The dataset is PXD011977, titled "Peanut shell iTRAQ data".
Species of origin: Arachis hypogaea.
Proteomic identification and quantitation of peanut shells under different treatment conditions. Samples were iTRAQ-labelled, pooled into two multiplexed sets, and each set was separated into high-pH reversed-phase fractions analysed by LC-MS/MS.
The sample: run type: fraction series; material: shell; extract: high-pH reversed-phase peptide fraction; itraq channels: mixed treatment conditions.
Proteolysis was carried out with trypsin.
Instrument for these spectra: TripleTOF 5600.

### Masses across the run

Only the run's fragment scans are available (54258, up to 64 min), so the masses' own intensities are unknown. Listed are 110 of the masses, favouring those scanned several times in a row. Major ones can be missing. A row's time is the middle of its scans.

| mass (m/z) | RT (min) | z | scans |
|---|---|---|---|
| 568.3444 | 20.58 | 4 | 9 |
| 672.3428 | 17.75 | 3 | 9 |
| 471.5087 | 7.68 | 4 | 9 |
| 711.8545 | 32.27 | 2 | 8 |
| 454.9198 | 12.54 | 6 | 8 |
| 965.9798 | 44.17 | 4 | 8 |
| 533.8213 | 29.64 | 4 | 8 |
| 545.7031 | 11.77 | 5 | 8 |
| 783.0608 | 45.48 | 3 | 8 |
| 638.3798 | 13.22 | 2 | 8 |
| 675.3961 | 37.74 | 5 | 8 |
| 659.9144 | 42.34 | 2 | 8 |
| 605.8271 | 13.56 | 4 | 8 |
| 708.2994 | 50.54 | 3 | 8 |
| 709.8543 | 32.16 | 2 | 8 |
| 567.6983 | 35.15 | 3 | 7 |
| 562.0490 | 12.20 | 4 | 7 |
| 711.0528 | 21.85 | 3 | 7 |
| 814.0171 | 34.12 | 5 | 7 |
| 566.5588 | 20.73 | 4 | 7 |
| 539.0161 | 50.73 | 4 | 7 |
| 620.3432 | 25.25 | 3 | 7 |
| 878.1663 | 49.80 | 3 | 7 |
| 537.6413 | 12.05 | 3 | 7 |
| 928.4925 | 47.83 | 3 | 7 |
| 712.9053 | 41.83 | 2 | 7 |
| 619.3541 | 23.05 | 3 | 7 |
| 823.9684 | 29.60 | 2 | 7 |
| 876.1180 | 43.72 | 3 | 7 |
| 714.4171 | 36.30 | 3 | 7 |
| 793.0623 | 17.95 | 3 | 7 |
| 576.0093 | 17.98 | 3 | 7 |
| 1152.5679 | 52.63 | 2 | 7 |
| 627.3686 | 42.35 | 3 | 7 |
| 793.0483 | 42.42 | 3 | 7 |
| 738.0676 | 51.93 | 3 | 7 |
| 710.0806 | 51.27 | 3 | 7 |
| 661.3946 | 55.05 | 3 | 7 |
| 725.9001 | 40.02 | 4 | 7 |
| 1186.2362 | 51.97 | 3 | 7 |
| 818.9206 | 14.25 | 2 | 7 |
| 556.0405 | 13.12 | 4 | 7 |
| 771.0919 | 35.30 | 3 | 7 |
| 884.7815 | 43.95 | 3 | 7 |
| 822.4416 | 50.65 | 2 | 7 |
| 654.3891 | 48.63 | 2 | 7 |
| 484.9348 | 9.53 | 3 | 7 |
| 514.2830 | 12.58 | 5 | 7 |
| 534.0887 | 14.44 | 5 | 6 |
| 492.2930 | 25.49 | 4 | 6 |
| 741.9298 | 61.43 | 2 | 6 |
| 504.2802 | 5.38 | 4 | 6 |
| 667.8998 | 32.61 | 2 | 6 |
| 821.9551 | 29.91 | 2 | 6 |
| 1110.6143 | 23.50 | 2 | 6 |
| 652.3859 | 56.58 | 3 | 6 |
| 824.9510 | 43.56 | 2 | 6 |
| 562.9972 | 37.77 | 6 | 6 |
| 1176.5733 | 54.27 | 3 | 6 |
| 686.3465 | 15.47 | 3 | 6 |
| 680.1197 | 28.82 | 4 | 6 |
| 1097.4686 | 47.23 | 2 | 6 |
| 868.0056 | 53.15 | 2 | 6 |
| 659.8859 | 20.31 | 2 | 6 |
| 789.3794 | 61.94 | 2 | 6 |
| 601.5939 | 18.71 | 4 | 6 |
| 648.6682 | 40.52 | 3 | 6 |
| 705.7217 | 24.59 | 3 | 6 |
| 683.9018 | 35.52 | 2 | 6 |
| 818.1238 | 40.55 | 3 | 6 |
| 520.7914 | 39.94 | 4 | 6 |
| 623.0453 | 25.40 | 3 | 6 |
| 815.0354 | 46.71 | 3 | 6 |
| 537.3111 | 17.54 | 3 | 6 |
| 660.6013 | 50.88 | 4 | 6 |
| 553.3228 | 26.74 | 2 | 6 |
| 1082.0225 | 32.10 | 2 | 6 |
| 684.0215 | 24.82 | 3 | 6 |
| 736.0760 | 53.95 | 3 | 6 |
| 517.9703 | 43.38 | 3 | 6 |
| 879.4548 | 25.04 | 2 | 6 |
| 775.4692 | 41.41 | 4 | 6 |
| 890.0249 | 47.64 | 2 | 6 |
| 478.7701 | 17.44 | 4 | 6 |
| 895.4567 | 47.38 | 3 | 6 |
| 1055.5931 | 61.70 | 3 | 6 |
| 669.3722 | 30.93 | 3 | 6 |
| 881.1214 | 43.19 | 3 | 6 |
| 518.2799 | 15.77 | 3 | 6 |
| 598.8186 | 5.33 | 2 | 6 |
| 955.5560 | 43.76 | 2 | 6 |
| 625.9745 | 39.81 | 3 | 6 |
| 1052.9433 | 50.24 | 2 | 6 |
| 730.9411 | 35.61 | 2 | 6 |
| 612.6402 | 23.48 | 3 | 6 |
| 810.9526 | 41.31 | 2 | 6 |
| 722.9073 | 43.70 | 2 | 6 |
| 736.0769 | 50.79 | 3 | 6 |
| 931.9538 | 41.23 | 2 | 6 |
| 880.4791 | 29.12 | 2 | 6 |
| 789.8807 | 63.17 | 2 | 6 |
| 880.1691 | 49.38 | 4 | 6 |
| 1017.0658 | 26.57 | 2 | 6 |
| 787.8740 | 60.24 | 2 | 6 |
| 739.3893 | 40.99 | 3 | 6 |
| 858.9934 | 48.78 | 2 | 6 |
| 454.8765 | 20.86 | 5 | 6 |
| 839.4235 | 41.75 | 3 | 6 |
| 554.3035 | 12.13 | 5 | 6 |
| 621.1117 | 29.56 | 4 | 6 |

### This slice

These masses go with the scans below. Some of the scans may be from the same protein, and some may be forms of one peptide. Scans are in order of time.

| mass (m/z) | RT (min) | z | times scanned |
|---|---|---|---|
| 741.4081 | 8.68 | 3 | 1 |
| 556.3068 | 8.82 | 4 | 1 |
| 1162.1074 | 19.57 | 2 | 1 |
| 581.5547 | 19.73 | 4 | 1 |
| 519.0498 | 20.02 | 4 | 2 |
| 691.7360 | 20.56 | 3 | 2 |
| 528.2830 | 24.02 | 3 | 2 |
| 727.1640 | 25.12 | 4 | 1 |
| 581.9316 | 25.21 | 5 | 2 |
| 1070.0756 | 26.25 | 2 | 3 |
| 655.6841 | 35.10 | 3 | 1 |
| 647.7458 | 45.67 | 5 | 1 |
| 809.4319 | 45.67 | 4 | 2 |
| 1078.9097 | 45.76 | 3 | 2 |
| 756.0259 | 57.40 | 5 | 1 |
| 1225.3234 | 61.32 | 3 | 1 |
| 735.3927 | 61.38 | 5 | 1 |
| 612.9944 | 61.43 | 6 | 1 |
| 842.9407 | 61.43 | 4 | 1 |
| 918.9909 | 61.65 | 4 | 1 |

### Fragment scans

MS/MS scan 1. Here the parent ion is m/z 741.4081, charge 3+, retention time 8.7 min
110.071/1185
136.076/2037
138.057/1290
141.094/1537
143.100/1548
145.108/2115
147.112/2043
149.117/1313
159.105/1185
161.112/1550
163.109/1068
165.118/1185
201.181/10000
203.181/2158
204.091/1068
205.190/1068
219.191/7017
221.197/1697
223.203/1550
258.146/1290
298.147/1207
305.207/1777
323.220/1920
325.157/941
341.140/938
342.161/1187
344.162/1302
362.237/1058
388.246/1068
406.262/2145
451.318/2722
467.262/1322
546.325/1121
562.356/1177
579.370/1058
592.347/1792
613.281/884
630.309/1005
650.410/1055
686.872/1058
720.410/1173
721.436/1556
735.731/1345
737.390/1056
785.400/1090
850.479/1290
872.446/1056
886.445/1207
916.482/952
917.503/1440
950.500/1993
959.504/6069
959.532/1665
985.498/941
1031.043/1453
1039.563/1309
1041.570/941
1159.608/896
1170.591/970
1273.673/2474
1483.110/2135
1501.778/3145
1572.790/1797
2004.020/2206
Assignment: (itraq8)-TWQGRPENVEAAQK(itraq8)
How sure: 0.99
From: Fructose-bisphosphate aldolase (Ahy_B09g099913, A0A444XV97)
Ion assignments: 451.318 (y1), 579.370 (y2), 650.410 (y3), 850.479 (y5), 406.262 (b1), 592.347 (b2), 720.410 (b3), 467.262 (b5++), 1159.608 (b7), 1273.673 (b8), 686.872 (b9++), 1501.778 (b10), 1572.790 (b11), 886.445 (b13++), 562.356 (y2-NH3), 916.482 (b5-NH3), 735.731 (precursor-NH3+++)

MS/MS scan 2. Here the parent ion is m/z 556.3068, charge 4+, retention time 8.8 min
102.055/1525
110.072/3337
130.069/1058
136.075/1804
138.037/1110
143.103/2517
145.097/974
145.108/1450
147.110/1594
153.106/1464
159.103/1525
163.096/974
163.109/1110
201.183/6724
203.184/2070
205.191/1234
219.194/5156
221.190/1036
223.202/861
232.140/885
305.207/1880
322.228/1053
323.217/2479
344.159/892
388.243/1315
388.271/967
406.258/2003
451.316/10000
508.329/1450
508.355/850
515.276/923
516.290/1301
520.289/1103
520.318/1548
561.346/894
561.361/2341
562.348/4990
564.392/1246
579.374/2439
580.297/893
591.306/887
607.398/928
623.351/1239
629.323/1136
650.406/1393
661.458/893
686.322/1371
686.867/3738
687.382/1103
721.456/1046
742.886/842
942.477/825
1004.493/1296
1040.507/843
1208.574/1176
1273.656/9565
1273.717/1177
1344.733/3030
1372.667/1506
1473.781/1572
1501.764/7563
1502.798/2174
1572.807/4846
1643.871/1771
The same neutral mass as scan 1, at another charge and at about the same time. Shared peaks include scan 1's b1, b8, b9++, b10, b11, y1, y2 and y3.
Assignment: (itraq8)-TWQGRPENVEAAQK(itraq8)
How sure: 0.99
From: Fructose-bisphosphate aldolase (Ahy_B09g099913, A0A444XV97)
Ion assignments: 451.316 (y1), 579.374 (y2), 650.406 (y3), 721.456 (y4), 1502.798 (y11), 406.258 (b1), 1273.656 (b8), 686.867 (b9++), 1501.764 (b10), 1572.807 (b11), 561.361 (y2-H2O), 562.348 (y2-NH3), 742.886 (b10-NH3++), 102.055 (immonium E)

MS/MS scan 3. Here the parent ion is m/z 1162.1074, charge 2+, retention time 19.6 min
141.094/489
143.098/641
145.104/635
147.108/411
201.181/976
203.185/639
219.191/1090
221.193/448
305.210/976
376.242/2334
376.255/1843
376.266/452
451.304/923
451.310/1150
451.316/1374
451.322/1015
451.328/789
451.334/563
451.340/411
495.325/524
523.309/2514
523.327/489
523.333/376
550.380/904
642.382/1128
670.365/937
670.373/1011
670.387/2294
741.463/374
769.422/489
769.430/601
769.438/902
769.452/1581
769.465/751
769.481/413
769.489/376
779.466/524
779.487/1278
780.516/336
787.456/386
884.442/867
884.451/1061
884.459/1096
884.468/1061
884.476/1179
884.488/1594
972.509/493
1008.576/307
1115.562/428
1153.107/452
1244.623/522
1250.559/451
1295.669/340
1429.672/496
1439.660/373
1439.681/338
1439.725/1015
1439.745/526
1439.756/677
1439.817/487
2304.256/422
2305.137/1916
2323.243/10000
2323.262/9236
Assignment: (itraq8)-AFFVN(deam)SGSEANDTQVK(itraq8)
How sure: 0.99
From: Uncharacterized protein (Ahy_B03g067675, A0A445A7Q0)
Ion assignments: 451.316 (y1), 550.380 (y2), 779.487 (y4), 1008.576 (y6), 1295.669 (y9), 1439.725 (y11), 376.255 (b1), 523.327 (b2), 670.387 (b3), 769.452 (b4), 884.476 (b5), 1115.562 (b8), 1244.623 (b9), 1429.672 (b11), 495.325 (a2), 642.382 (a3), 1153.107 (precursor-H2O++), 305.210 (cleaved tag)

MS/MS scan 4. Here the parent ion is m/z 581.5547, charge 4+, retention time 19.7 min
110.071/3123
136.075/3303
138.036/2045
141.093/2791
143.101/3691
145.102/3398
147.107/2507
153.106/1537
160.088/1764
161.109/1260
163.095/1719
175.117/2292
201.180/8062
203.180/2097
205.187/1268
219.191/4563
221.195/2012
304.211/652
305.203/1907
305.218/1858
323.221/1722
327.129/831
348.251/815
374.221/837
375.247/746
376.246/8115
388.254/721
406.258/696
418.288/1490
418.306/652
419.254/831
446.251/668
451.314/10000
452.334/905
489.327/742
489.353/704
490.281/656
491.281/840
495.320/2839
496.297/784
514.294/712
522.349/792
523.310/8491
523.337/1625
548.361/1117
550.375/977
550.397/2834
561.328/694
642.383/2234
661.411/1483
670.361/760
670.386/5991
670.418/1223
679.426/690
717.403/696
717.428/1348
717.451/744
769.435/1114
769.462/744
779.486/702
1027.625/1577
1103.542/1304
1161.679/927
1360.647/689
Assignment: (itraq8)-AFFVN(deam)SGSEANDTQVK(itraq8)
How sure: 0.35
Close rivals: (itraq8)-AFFVNSGSEAN(deam)DTQVK(itraq8) 0.35; (itraq8)-AFFVNSGSEANDTQVK(itraq8) at M+1 0.05
A deamidated peptide is hard to tell from a heavier isotope of the unmodified one.
From: Uncharacterized protein (Ahy_B03g067675, A0A445A7Q0), if the peptide is right
Ion assignments (top candidate): 451.314 (y1), 550.397 (y2), 779.486 (y4), 376.246 (b1), 523.310 (b2), 670.386 (b3), 769.462 (b4), 661.411 (y3-NH3), 348.251 (a1), 495.320 (a2), 642.383 (a3)

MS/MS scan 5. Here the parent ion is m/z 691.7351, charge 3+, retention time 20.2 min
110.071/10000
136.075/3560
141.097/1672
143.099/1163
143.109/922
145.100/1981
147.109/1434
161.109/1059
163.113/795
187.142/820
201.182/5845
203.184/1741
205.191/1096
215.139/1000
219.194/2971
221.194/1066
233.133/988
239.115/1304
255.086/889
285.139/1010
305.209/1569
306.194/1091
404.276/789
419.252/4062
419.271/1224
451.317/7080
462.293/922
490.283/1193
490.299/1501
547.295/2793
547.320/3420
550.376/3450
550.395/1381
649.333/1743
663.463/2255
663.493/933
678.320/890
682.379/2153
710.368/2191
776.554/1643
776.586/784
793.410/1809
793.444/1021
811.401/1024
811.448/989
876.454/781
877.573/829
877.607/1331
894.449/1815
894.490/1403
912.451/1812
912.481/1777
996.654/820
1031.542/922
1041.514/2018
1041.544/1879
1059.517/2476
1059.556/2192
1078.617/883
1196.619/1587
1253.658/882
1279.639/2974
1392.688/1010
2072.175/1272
Assignment: (itraq8)-NAGYTTFHTLIVK(itraq8)
How sure: 0.99
From: a variant or close relative of Stem 28 kDa glycoprotein (Ahy_B09g095017, A0A444XCQ6)
Ion assignments: 451.317 (y1), 550.395 (y2), 663.463 (y3), 776.554 (y4), 877.607 (y5), 419.252 (b1), 490.299 (b2), 547.320 (b3), 710.368 (b4), 811.448 (b5), 912.481 (b6), 1059.556 (b7), 1196.619 (b8), 649.333 (b9++), 996.654 (y6-H2O), 793.410 (b5-H2O), 894.449 (b6-H2O), 1041.544 (b7-H2O), 1279.639 (b9-H2O), 462.293 (a2), 215.139 (TL internal), 239.115 (HT internal), 285.139 (FH internal), 110.071 (immonium H), 136.075 (immonium Y)

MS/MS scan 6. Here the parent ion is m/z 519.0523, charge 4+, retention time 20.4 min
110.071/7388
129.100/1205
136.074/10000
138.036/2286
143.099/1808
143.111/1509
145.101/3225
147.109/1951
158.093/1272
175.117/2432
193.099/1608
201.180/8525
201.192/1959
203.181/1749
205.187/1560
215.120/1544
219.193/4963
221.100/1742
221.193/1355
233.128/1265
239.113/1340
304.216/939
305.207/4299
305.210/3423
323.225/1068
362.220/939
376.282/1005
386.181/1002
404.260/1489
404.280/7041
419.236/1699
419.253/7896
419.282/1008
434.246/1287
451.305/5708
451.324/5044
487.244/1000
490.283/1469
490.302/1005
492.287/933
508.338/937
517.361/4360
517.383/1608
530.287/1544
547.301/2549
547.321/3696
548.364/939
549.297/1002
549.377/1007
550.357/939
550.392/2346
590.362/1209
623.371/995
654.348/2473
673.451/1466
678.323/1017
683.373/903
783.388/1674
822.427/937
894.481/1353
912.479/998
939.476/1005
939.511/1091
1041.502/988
Same neutral mass as scan 5, at another charge and at about the same time. The peaks in common include that scan's b1, b2, b3, b6, y1 and y2.
Assignment: (itraq8)-NAGYTTFHTLIVK(itraq8)
How sure: 0.99
From: a variant or close relative of Stem 28 kDa glycoprotein (Ahy_B09g095017, A0A444XCQ6)
Ion assignments: 451.324 (y1), 550.392 (y2), 419.253 (b1), 490.302 (b2), 547.321 (b3), 912.479 (b6), 623.371 (y8-NH3++), 530.287 (b3-NH3), 894.481 (b6-H2O), 110.071 (immonium H), 136.074 (immonium Y)

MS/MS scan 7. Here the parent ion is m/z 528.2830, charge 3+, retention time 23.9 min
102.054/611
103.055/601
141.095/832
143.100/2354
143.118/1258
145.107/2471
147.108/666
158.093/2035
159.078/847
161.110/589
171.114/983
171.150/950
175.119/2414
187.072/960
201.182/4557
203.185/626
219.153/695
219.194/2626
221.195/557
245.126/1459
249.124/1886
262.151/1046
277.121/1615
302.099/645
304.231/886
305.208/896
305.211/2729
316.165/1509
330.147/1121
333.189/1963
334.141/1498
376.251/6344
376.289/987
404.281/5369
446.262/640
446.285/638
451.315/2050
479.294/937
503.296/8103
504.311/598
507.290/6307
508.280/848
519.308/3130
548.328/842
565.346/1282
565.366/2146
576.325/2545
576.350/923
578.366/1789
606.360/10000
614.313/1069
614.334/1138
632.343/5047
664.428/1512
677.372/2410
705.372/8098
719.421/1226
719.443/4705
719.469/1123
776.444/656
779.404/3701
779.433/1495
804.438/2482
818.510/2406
Assignment: (itraq8)-VN(deam)GEVFEGIASR
How sure: 0.99
From: Dolichyl-diphosphooligosaccharide--protein glycosyltransferase subunit 2 (Ahy_A02g009127, A0A445EFV7)
Ion assignments: 175.119 (y1), 262.151 (y2), 333.189 (y3), 503.296 (y5), 632.343 (y6), 779.404 (y7), 404.281 (b1), 519.308 (b2), 576.325 (b3), 705.372 (b4), 804.438 (b5), 158.093 (y1-NH3), 245.126 (y2-NH3), 316.165 (y3-NH3), 376.289 (a1), 548.328 (a3), 677.372 (a4), 776.444 (a5), 302.099 (N(deam)GE internal), 334.141 (FEG internal), 102.054 (immonium E), 305.211 (cleaved tag)

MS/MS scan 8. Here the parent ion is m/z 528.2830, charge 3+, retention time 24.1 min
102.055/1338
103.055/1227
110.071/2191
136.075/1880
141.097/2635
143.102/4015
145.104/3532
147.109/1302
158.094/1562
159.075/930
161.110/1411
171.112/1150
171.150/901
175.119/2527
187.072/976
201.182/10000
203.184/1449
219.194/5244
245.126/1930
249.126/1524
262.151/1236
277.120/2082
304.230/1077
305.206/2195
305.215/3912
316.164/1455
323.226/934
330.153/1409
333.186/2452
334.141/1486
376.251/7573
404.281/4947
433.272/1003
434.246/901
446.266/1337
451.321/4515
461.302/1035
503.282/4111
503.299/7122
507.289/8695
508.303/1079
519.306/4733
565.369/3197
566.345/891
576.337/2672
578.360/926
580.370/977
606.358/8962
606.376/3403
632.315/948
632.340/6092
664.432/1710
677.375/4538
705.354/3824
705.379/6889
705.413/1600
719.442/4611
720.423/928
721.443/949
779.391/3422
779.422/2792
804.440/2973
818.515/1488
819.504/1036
Same precursor as scan 7 and at about the same time. Shared peaks include scan 7's b4, b5, y1, y2, y3, y5, y6 and y7.
Assignment: (itraq8)-VN(deam)GEVFEGIASR
How sure: 0.99
From: Dolichyl-diphosphooligosaccharide--protein glycosyltransferase subunit 2 (Ahy_A02g009127, A0A445EFV7)
Ion assignments: 175.119 (y1), 262.151 (y2), 333.186 (y3), 446.266 (y4), 503.299 (y5), 632.340 (y6), 779.391 (y7), 404.281 (b1), 519.306 (b2), 576.337 (b3), 705.379 (b4), 804.440 (b5), 158.094 (y1-NH3), 245.126 (y2-NH3), 316.164 (y3-NH3), 677.375 (a4), 334.141 (FEG internal), 102.055 (immonium E), 305.215 (cleaved tag)

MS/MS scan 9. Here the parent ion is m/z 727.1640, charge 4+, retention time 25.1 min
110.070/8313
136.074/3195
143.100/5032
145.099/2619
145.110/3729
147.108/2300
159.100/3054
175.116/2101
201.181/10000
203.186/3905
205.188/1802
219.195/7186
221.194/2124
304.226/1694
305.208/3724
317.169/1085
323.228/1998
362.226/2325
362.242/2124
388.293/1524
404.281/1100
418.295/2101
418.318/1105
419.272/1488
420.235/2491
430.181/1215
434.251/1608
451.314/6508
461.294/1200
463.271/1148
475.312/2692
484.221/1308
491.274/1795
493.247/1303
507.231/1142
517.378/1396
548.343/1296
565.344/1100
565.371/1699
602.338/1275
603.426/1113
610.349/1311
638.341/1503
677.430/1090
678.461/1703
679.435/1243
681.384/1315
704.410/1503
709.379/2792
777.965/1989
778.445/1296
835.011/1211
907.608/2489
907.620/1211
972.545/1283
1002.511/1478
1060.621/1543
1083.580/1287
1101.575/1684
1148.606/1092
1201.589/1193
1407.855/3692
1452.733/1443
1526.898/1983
Assignment: (itraq8)-GIK(itraq8)PSTTNFLHEYMINK(itraq8)
How sure: 0.99
From: Mitochondrial glycoprotein (Ahy_B07g087860, A0A444YD64)
Ion assignments: 451.314 (y1), 565.371 (y2), 972.545 (y5), 1101.575 (y6), 475.312 (b2), 907.620 (b3), 1407.855 (b8), 777.965 (b9++), 548.343 (y2-NH3), 1083.580 (y6-H2O), 110.070 (immonium H), 136.074 (immonium Y)

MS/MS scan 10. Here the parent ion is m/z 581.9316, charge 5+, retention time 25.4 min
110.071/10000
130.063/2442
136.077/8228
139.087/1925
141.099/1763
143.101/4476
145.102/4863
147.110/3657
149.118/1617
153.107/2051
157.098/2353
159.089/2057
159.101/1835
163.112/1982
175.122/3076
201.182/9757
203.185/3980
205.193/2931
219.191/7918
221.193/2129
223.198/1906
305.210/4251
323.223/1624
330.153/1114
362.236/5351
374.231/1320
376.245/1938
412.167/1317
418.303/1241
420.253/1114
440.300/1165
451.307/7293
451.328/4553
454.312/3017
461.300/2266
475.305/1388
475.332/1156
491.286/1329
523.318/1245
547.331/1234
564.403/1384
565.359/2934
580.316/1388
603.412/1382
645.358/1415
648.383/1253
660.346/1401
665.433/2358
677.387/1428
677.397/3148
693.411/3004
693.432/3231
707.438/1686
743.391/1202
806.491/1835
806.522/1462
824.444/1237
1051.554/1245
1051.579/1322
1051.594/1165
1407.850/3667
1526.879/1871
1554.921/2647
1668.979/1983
Assignment: (itraq8)-GIK(itraq8)PSTTNFLHEYMINK(itraq8)
How sure: 0.90
From: Mitochondrial glycoprotein (Ahy_B07g087860, A0A444YD64)
Ion assignments: 565.359 (y2), 362.236 (b1), 454.312 (b3++), 1407.850 (b8), 1554.921 (b9), 645.358 (b12+++), 743.391 (b14+++), 110.071 (immonium H), 136.077 (immonium Y), 305.210 (cleaved tag)

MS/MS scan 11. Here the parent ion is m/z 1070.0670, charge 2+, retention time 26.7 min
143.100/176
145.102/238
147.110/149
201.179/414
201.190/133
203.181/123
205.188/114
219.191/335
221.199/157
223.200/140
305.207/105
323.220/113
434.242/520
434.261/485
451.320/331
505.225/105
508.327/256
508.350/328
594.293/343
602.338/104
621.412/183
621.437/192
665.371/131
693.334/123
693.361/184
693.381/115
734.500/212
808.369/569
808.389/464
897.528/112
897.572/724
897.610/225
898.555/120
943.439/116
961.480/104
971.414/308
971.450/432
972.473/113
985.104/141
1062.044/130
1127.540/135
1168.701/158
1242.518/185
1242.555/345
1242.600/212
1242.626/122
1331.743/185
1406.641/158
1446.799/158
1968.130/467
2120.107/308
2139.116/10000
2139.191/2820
Assignment: (itraq8)-EC(cam)VDYVGN(deam)YLLGK(itraq8)
How sure: 0.99
From: Stem 28 kDa glycoprotein (Ahy_B09g095017, A0A444XCQ6)
Ion assignments: 451.320 (y1), 508.350 (y2), 621.412 (y3), 734.500 (y4), 897.572 (y5), 1168.701 (y8), 1331.743 (y9), 1446.799 (y10), 434.261 (b1), 594.293 (b2), 693.361 (b3), 808.389 (b4), 971.450 (b5), 1127.540 (b7), 1242.555 (b8), 665.371 (a3)

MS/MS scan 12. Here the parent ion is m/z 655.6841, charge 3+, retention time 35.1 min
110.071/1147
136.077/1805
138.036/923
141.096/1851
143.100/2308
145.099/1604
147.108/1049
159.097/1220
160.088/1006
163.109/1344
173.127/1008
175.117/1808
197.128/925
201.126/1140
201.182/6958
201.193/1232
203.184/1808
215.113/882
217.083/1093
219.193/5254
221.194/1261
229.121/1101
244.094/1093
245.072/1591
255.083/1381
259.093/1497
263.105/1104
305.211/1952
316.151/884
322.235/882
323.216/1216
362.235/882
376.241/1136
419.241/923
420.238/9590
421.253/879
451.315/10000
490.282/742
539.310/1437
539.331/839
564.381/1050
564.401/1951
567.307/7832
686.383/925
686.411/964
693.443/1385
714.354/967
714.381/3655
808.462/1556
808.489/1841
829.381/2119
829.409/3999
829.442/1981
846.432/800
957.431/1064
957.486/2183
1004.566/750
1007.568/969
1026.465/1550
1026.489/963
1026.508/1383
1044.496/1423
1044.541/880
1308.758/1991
Assignment: (itraq8)-DFFDQSLDEIK(itraq8)
How sure: 0.99
From: Protein kinase domain-containing protein (Ahy_B05g075649, A0A444Z1Q0)
Ion assignments: 451.315 (y1), 564.401 (y2), 693.443 (y3), 808.462 (y4), 420.238 (b1), 567.307 (b2), 714.381 (b3), 829.409 (b4), 1044.496 (b6), 1026.489 (b6-H2O), 539.310 (a2), 686.383 (a3), 316.151 (SLD internal), 305.211 (cleaved tag)

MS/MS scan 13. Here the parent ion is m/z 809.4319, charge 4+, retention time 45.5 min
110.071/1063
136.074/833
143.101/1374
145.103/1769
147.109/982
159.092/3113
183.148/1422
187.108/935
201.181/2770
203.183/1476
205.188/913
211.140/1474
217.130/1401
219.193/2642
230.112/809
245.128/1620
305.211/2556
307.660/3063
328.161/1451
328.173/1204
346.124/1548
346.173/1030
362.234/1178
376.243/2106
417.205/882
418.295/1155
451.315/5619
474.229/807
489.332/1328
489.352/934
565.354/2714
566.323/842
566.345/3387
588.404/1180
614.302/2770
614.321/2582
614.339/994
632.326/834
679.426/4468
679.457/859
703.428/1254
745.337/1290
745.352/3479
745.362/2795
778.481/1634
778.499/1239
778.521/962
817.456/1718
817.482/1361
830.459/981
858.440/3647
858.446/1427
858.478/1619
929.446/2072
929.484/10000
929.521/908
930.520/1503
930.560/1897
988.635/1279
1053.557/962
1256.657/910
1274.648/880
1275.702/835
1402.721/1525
Assignment: (itraq8)-GHDMLAPFTAGWQTTDVNPLVIDK(itraq8)
How sure: 0.99
From: Uncharacterized protein (Ahy_B03g067675, A0A445A7Q0)
Ion assignments: 451.315 (y1), 566.345 (y2), 679.426 (y3), 778.499 (y4), 988.635 (y6), 362.234 (b1), 614.321 (b3), 307.660 (b3++), 745.362 (b4), 858.446 (b5), 929.484 (b6), 1274.648 (b9), 1402.721 (b11), 230.112 (TAG internal), 110.071 (immonium H), 159.092 (immonium W), 305.211 (cleaved tag)

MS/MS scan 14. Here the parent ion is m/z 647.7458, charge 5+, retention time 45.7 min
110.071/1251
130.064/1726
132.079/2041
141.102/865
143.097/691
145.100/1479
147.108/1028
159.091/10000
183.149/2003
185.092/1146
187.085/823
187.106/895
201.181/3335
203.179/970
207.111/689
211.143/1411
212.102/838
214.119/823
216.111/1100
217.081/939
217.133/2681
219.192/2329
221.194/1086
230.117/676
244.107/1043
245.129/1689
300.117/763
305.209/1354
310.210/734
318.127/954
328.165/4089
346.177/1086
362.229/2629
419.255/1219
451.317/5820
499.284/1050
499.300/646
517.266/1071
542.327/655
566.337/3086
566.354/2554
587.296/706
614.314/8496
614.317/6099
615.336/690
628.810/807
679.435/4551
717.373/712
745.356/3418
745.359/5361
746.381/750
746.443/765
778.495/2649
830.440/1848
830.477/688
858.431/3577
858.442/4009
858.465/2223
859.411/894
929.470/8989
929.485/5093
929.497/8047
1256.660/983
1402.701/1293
Same neutral mass as scan 13, in a different charge state and at about the same time. Recurring here: scan 13's b4, b5, b6, b11, y1, y2, y3 and y4.
Assignment: (itraq8)-GHDMLAPFTAGWQTTDVNPLVIDK(itraq8)
How sure: 0.99
From: Uncharacterized protein (Ahy_B03g067675, A0A445A7Q0)
Ion assignments: 451.317 (y1), 566.337 (y2), 679.435 (y3), 778.495 (y4), 362.229 (b1), 499.300 (b2), 614.317 (b3), 745.359 (b4), 858.442 (b5), 929.485 (b6), 587.296 (b8++), 1402.701 (b11), 1256.660 (b9-H2O), 300.117 (TTD-H2O internal), 310.210 (PLV internal), 318.127 (TTD internal), 328.165 (PFT-H2O internal), 346.177 (PFT internal), 110.071 (immonium H), 159.091 (immonium W)

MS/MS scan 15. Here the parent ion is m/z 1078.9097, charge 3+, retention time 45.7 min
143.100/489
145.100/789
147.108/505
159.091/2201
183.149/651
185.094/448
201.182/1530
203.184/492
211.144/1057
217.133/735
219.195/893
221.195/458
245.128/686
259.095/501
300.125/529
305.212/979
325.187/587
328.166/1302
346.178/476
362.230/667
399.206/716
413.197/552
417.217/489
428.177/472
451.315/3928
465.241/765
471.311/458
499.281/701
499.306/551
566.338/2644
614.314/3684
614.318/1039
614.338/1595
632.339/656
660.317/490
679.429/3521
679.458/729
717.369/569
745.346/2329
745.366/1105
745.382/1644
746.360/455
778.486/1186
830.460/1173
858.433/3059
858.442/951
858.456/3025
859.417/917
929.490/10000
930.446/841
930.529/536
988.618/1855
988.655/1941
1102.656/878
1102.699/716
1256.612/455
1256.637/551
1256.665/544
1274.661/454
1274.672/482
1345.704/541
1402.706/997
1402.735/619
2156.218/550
Same neutral mass as scan 13, in a different charge state and at about the same time. The peaks in common include that scan's b6, b9, b11, y1, y2, y3, y4 and y6.
Assignment: (itraq8)-GHDMLAPFTAGWQTTDVNPLVIDK(itraq8)
How sure: 0.99
From: Uncharacterized protein (Ahy_B03g067675, A0A445A7Q0)
Ion assignments: 451.315 (y1), 566.338 (y2), 679.429 (y3), 778.486 (y4), 988.618 (y6), 1102.656 (y7), 362.230 (b1), 614.318 (b3), 745.366 (b4), 858.442 (b5), 929.490 (b6), 465.241 (b6++), 1274.661 (b9), 1345.704 (b10), 1402.706 (b11), 1256.637 (b9-H2O), 183.149 (PL-CO internal), 211.144 (PL internal), 217.133 (PF-CO internal), 245.128 (PF internal), 325.187 (NPL internal), 159.091 (immonium W), 305.212 (cleaved tag)

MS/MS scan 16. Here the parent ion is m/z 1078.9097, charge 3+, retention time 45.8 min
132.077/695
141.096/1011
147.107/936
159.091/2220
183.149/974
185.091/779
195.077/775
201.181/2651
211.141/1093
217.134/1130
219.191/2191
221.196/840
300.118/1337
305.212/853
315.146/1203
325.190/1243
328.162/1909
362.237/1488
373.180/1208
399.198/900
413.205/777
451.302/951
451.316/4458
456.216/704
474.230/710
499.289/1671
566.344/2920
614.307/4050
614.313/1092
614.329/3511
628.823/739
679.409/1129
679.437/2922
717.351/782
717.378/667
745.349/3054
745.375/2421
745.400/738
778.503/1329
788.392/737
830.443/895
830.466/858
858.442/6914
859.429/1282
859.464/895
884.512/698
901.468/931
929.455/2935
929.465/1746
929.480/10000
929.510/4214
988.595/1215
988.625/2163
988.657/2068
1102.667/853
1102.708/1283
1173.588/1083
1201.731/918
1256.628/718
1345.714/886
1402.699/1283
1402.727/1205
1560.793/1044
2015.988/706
Same precursor as scan 15 and at about the same time. The peaks in common include scan 15's b10, b11, y1, y2, y3, y4, y6 and y7.
Assignment: (itraq8)-GHDMLAPFTAGWQTTDVNPLVIDK(itraq8)
How sure: 0.99
From: Uncharacterized protein (Ahy_B03g067675, A0A445A7Q0)
Ion assignments: 451.316 (y1), 566.344 (y2), 679.437 (y3), 778.503 (y4), 988.625 (y6), 1102.667 (y7), 1201.731 (y8), 362.237 (b1), 499.289 (b2), 614.313 (b3), 745.349 (b4), 373.180 (b4++), 858.442 (b5), 929.480 (b6), 1173.588 (b8), 1345.714 (b10), 1402.699 (b11), 1256.628 (b9-H2O), 628.823 (b9-H2O++), 2015.988 (b16-H2O), 830.443 (a5), 183.149 (PL-CO internal), 211.141 (PL internal), 315.146 (WQ internal), 474.230 (PFTAG internal), 159.091 (immonium W), 305.212 (cleaved tag)

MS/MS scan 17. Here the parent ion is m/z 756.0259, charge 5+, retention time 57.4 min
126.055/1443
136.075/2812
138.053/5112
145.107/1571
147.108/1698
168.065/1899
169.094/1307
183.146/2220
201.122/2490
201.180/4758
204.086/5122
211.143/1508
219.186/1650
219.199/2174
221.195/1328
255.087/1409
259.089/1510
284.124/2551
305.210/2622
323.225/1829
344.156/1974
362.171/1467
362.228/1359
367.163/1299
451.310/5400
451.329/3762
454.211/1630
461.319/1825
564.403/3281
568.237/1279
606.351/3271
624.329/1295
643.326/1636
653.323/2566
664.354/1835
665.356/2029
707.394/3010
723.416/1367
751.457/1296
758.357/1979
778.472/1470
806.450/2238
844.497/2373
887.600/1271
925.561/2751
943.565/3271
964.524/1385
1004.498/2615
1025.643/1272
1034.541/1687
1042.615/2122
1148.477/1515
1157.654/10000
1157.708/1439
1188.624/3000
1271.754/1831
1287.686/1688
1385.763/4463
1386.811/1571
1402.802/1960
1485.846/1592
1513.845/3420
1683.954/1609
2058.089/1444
Assignment: (itraq8)-RPGGTAVVDLDQVAN(deam)DILSSINPIVFDVLK(itraq8) at M+1
How sure: 0.35
Close rivals: (itraq8)-RPGGTAVVDLDQVANDILSSIN(deam)PIVFDVLK(itraq8) at M+1 0.30; (itraq8)-RPGGTAVVDLDQVAN(deam)DILSSIN(deam)PIVFDVLK(itraq8) 0.15
A deamidated peptide is hard to tell from a heavier isotope of the unmodified one.
From: Histone-lysine N-methyltransferase (Ahy_B06g083715, A0A444YQF6), if the peptide is right
Ion assignments (top candidate): 451.310 (y1), 564.403 (y2), 925.561 (y5), 461.319 (b1), 844.497 (b6), 943.565 (b7), 1042.615 (b8), 1157.654 (b9), 1385.763 (b11), 1513.845 (b12), 1683.954 (b14), 362.171 (VFD internal)

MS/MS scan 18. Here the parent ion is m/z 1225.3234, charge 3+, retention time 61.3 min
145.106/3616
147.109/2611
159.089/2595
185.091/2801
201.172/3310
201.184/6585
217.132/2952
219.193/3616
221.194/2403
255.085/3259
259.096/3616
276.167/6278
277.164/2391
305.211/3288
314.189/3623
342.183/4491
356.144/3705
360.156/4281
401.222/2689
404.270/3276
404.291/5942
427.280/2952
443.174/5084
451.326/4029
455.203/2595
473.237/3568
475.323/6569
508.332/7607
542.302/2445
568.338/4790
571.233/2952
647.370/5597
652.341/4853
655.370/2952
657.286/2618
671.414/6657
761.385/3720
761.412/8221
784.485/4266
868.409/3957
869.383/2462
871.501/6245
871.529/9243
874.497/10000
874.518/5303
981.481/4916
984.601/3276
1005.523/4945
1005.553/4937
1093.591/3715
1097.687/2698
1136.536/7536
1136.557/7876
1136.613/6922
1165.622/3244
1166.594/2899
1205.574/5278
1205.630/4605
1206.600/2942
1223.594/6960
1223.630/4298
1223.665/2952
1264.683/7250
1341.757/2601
Assignment: (itraq8)-VAGDNIMMSPPFIISPEEVDELISIYGK(itraq8) at M+1
How sure: 0.99
From: Uncharacterized protein (Ahy_B03g067675, A0A445A7Q0)
Ion assignments: 451.326 (y1), 508.332 (y2), 671.414 (y3), 784.485 (y4), 871.529 (y5), 984.601 (y6), 1097.687 (y7), 1341.757 (y9), 475.323 (b2), 647.370 (b4), 761.412 (b5), 874.497 (b6), 1005.523 (b7), 1136.557 (b8), 1223.594 (b9), 1205.574 (b9-H2O), 1206.600 (b9-NH3), 342.183 (PPF internal), 356.144 (PEE internal), 443.174 (SPEE internal), 305.211 (cleaved tag)

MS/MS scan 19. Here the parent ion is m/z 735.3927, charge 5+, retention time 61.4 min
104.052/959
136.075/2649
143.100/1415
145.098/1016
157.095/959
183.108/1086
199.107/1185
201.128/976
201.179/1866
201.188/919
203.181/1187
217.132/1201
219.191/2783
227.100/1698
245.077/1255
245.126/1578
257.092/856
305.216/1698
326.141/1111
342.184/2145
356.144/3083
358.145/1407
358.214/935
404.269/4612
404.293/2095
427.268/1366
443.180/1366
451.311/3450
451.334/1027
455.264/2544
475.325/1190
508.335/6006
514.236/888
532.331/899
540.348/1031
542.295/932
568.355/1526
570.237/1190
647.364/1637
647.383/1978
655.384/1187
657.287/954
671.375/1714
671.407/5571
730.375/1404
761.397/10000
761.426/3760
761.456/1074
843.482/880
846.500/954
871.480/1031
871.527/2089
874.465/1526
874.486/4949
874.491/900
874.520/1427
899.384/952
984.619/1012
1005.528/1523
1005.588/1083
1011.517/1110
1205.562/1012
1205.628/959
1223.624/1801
Assignment: (itraq8)-VAGDNIMMSPPFIISPEEVDELISIYGK(itraq8)
How sure: 0.90
From: Uncharacterized protein (Ahy_B03g067675, A0A445A7Q0)
Ion assignments: 451.311 (y1), 508.335 (y2), 671.407 (y3), 871.527 (y5), 984.619 (y6), 671.375 (y9++), 475.325 (b2), 532.331 (b3), 647.364 (b4), 761.397 (b5), 874.491 (b6), 1005.528 (b7), 1223.624 (b9), 540.348 (y7-H2O++), 846.500 (a6), 356.144 (PEE internal), 358.214 (PFI internal), 455.264 (PPFI internal), 570.237 (PEEVD internal), 104.052 (immonium M), 136.075 (immonium Y)

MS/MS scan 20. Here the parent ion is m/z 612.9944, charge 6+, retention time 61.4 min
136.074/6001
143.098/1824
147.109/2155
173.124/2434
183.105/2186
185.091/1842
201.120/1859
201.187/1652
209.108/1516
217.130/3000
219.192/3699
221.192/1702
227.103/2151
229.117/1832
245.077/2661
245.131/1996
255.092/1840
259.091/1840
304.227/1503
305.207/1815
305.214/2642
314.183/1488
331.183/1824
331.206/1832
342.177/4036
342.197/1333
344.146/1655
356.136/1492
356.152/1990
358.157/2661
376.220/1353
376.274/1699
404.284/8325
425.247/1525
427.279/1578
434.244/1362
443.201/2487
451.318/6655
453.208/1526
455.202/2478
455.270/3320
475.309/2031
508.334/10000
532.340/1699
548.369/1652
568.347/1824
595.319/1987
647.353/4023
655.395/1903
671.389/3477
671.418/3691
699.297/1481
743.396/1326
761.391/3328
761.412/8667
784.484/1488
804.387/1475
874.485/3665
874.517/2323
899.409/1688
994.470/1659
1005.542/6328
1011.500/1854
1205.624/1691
The same neutral mass as scan 19, at another charge and at about the same time. Shared peaks include that scan's b3, b5, b6, b7, y1, y2 and y9++.
Assignment: (itraq8)-VAGDNIMMSPPFIISPEEVDELISIYGK(itraq8)
How sure: 0.90
From: Uncharacterized protein (Ahy_B03g067675, A0A445A7Q0)
Ion assignments: 451.318 (y1), 508.334 (y2), 784.484 (y4), 671.389 (y9++), 404.284 (b1), 475.309 (b2), 532.340 (b3), 761.412 (b5), 874.485 (b6), 1005.542 (b7), 743.396 (b5-H2O), 344.146 (EVD internal), 568.347 (PPFII internal), 136.074 (immonium Y), 305.214 (cleaved tag)

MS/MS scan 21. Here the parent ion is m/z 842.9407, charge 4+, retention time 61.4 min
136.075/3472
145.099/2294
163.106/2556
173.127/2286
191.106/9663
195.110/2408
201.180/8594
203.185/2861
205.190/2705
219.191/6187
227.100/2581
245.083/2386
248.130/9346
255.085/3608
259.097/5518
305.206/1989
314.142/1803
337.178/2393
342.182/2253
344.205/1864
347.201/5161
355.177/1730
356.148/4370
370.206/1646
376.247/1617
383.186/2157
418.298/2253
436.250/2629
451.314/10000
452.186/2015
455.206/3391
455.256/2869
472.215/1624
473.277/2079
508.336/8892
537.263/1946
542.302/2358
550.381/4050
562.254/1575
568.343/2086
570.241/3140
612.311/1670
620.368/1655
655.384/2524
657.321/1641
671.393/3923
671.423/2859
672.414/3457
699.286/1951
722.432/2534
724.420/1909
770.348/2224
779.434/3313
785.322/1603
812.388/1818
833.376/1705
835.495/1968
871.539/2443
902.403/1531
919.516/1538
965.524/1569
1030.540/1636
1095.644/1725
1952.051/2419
Compared with scan 19, the neutral mass is about 304.19 Da lighter. Recurring here: scan 19's y1, y2 and y3.
Assignment: VAGDNIMMSPPFIISPEEVDELISIYGK(itraq8)
How sure: 0.60
From: Uncharacterized protein (Ahy_B03g067675, A0A445A7Q0), if the peptide is right
Ion assignments: 451.314 (y1), 508.336 (y2), 671.393 (y3), 136.075 (immonium Y)

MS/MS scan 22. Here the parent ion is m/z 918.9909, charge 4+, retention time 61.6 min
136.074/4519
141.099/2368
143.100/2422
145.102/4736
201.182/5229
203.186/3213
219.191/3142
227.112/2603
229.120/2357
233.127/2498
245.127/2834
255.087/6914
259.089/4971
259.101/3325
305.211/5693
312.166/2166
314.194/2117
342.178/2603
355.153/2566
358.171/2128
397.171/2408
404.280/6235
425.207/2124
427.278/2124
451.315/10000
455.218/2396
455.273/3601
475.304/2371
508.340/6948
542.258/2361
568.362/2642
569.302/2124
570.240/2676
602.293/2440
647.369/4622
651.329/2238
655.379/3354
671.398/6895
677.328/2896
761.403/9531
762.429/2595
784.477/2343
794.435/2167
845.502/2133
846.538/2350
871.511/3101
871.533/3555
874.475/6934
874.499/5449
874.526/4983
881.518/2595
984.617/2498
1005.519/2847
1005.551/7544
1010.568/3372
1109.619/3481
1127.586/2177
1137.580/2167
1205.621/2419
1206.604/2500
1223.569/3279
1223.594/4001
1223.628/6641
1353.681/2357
Same neutral mass as scan 19, in a different charge state and at about the same time. Shared peaks include that scan's b5, b6, b7, y1, y2, y3, y5 and y6.
Assignment: (itraq8)-VAGDNIMMSPPFIISPEEVDELISIYGK(itraq8)
How sure: 0.90
From: Uncharacterized protein (Ahy_B03g067675, A0A445A7Q0)
Ion assignments: 451.315 (y1), 508.340 (y2), 671.398 (y3), 784.477 (y4), 871.511 (y5), 984.617 (y6), 404.280 (b1), 647.369 (b4), 761.403 (b5), 874.499 (b6), 1005.519 (b7), 1223.594 (b9), 342.178 (PPF internal), 570.240 (PEEVD internal), 655.379 (PPFIIS internal), 136.074 (immonium Y), 305.211 (cleaved tag)

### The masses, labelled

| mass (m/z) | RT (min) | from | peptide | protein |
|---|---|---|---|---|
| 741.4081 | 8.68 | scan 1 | (itraq8)-TWQGRPENVEAAQK(itraq8) | Fructose-bisphosphate aldolase (A0A444XV97) |
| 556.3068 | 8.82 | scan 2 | (itraq8)-TWQGRPENVEAAQK(itraq8) | Fructose-bisphosphate aldolase (A0A444XV97) |
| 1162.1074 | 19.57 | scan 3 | (itraq8)-AFFVN(deam)SGSEANDTQVK(itraq8) | Uncharacterized protein (A0A445A7Q0) |
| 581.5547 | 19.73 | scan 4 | (itraq8)-AFFVN(deam)SGSEANDTQVK(itraq8) (only a guess) | Uncharacterized protein (A0A445A7Q0), if the peptide is right |
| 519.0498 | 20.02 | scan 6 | (itraq8)-NAGYTTFHTLIVK(itraq8) | a variant or close relative of Stem 28 kDa glycoprotein (A0A444XCQ6) |
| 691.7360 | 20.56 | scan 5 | (itraq8)-NAGYTTFHTLIVK(itraq8) | a variant or close relative of Stem 28 kDa glycoprotein (A0A444XCQ6) |
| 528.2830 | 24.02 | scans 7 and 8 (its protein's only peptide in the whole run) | (itraq8)-VN(deam)GEVFEGIASR | Dolichyl-diphosphooligosaccharide--protein glycosyltransferase subunit 2 (A0A445EFV7) (rests on one peptide) |
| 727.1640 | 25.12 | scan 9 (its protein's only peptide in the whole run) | (itraq8)-GIK(itraq8)PSTTNFLHEYMINK(itraq8) | Mitochondrial glycoprotein (A0A444YD64) (rests on one peptide) |
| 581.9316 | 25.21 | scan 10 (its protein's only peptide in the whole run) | (itraq8)-GIK(itraq8)PSTTNFLHEYMINK(itraq8) | Mitochondrial glycoprotein (A0A444YD64) (rests on one peptide) |
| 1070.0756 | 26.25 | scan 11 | (itraq8)-EC(cam)VDYVGN(deam)YLLGK(itraq8) | Stem 28 kDa glycoprotein (A0A444XCQ6) |
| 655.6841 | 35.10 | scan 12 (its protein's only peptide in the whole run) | (itraq8)-DFFDQSLDEIK(itraq8) | Protein kinase domain-containing protein (A0A444Z1Q0) (rests on one peptide) |
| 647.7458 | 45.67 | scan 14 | (itraq8)-GHDMLAPFTAGWQTTDVNPLVIDK(itraq8) | Uncharacterized protein (A0A445A7Q0) |
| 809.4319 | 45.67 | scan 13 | (itraq8)-GHDMLAPFTAGWQTTDVNPLVIDK(itraq8) | Uncharacterized protein (A0A445A7Q0) |
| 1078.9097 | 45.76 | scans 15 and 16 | (itraq8)-GHDMLAPFTAGWQTTDVNPLVIDK(itraq8) | Uncharacterized protein (A0A445A7Q0) |
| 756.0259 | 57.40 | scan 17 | (itraq8)-RPGGTAVVDLDQVAN(deam)DILSSINPIVFDVLK(itraq8) at M+1 (only a guess) | Histone-lysine N-methyltransferase (A0A444YQF6), if the peptide is right |
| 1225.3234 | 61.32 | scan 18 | (itraq8)-VAGDNIMMSPPFIISPEEVDELISIYGK(itraq8) at M+1 | Uncharacterized protein (A0A445A7Q0) |
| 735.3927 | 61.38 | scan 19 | (itraq8)-VAGDNIMMSPPFIISPEEVDELISIYGK(itraq8) | Uncharacterized protein (A0A445A7Q0) |
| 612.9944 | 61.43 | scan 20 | (itraq8)-VAGDNIMMSPPFIISPEEVDELISIYGK(itraq8) | Uncharacterized protein (A0A445A7Q0) |
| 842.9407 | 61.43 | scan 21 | VAGDNIMMSPPFIISPEEVDELISIYGK(itraq8) (uncertain) | Uncharacterized protein (A0A445A7Q0), if the peptide is right |
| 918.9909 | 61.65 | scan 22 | (itraq8)-VAGDNIMMSPPFIISPEEVDELISIYGK(itraq8) | Uncharacterized protein (A0A445A7Q0) |

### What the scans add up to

- Scans 3, 13, 14, 15, 16, 18, 19, 20 and 22: 3 peptides of Uncharacterized protein (Ahy_B03g067675, A0A445A7Q0). These scans cover residues 119-142, 219-234 and 571-598 of its 615 residues. Scans 4 and 21 may belong here too.
- Scans 5, 6 and 11: 2 peptides of Stem 28 kDa glycoprotein (Ahy_B09g095017, A0A444XCQ6) or of its close relatives.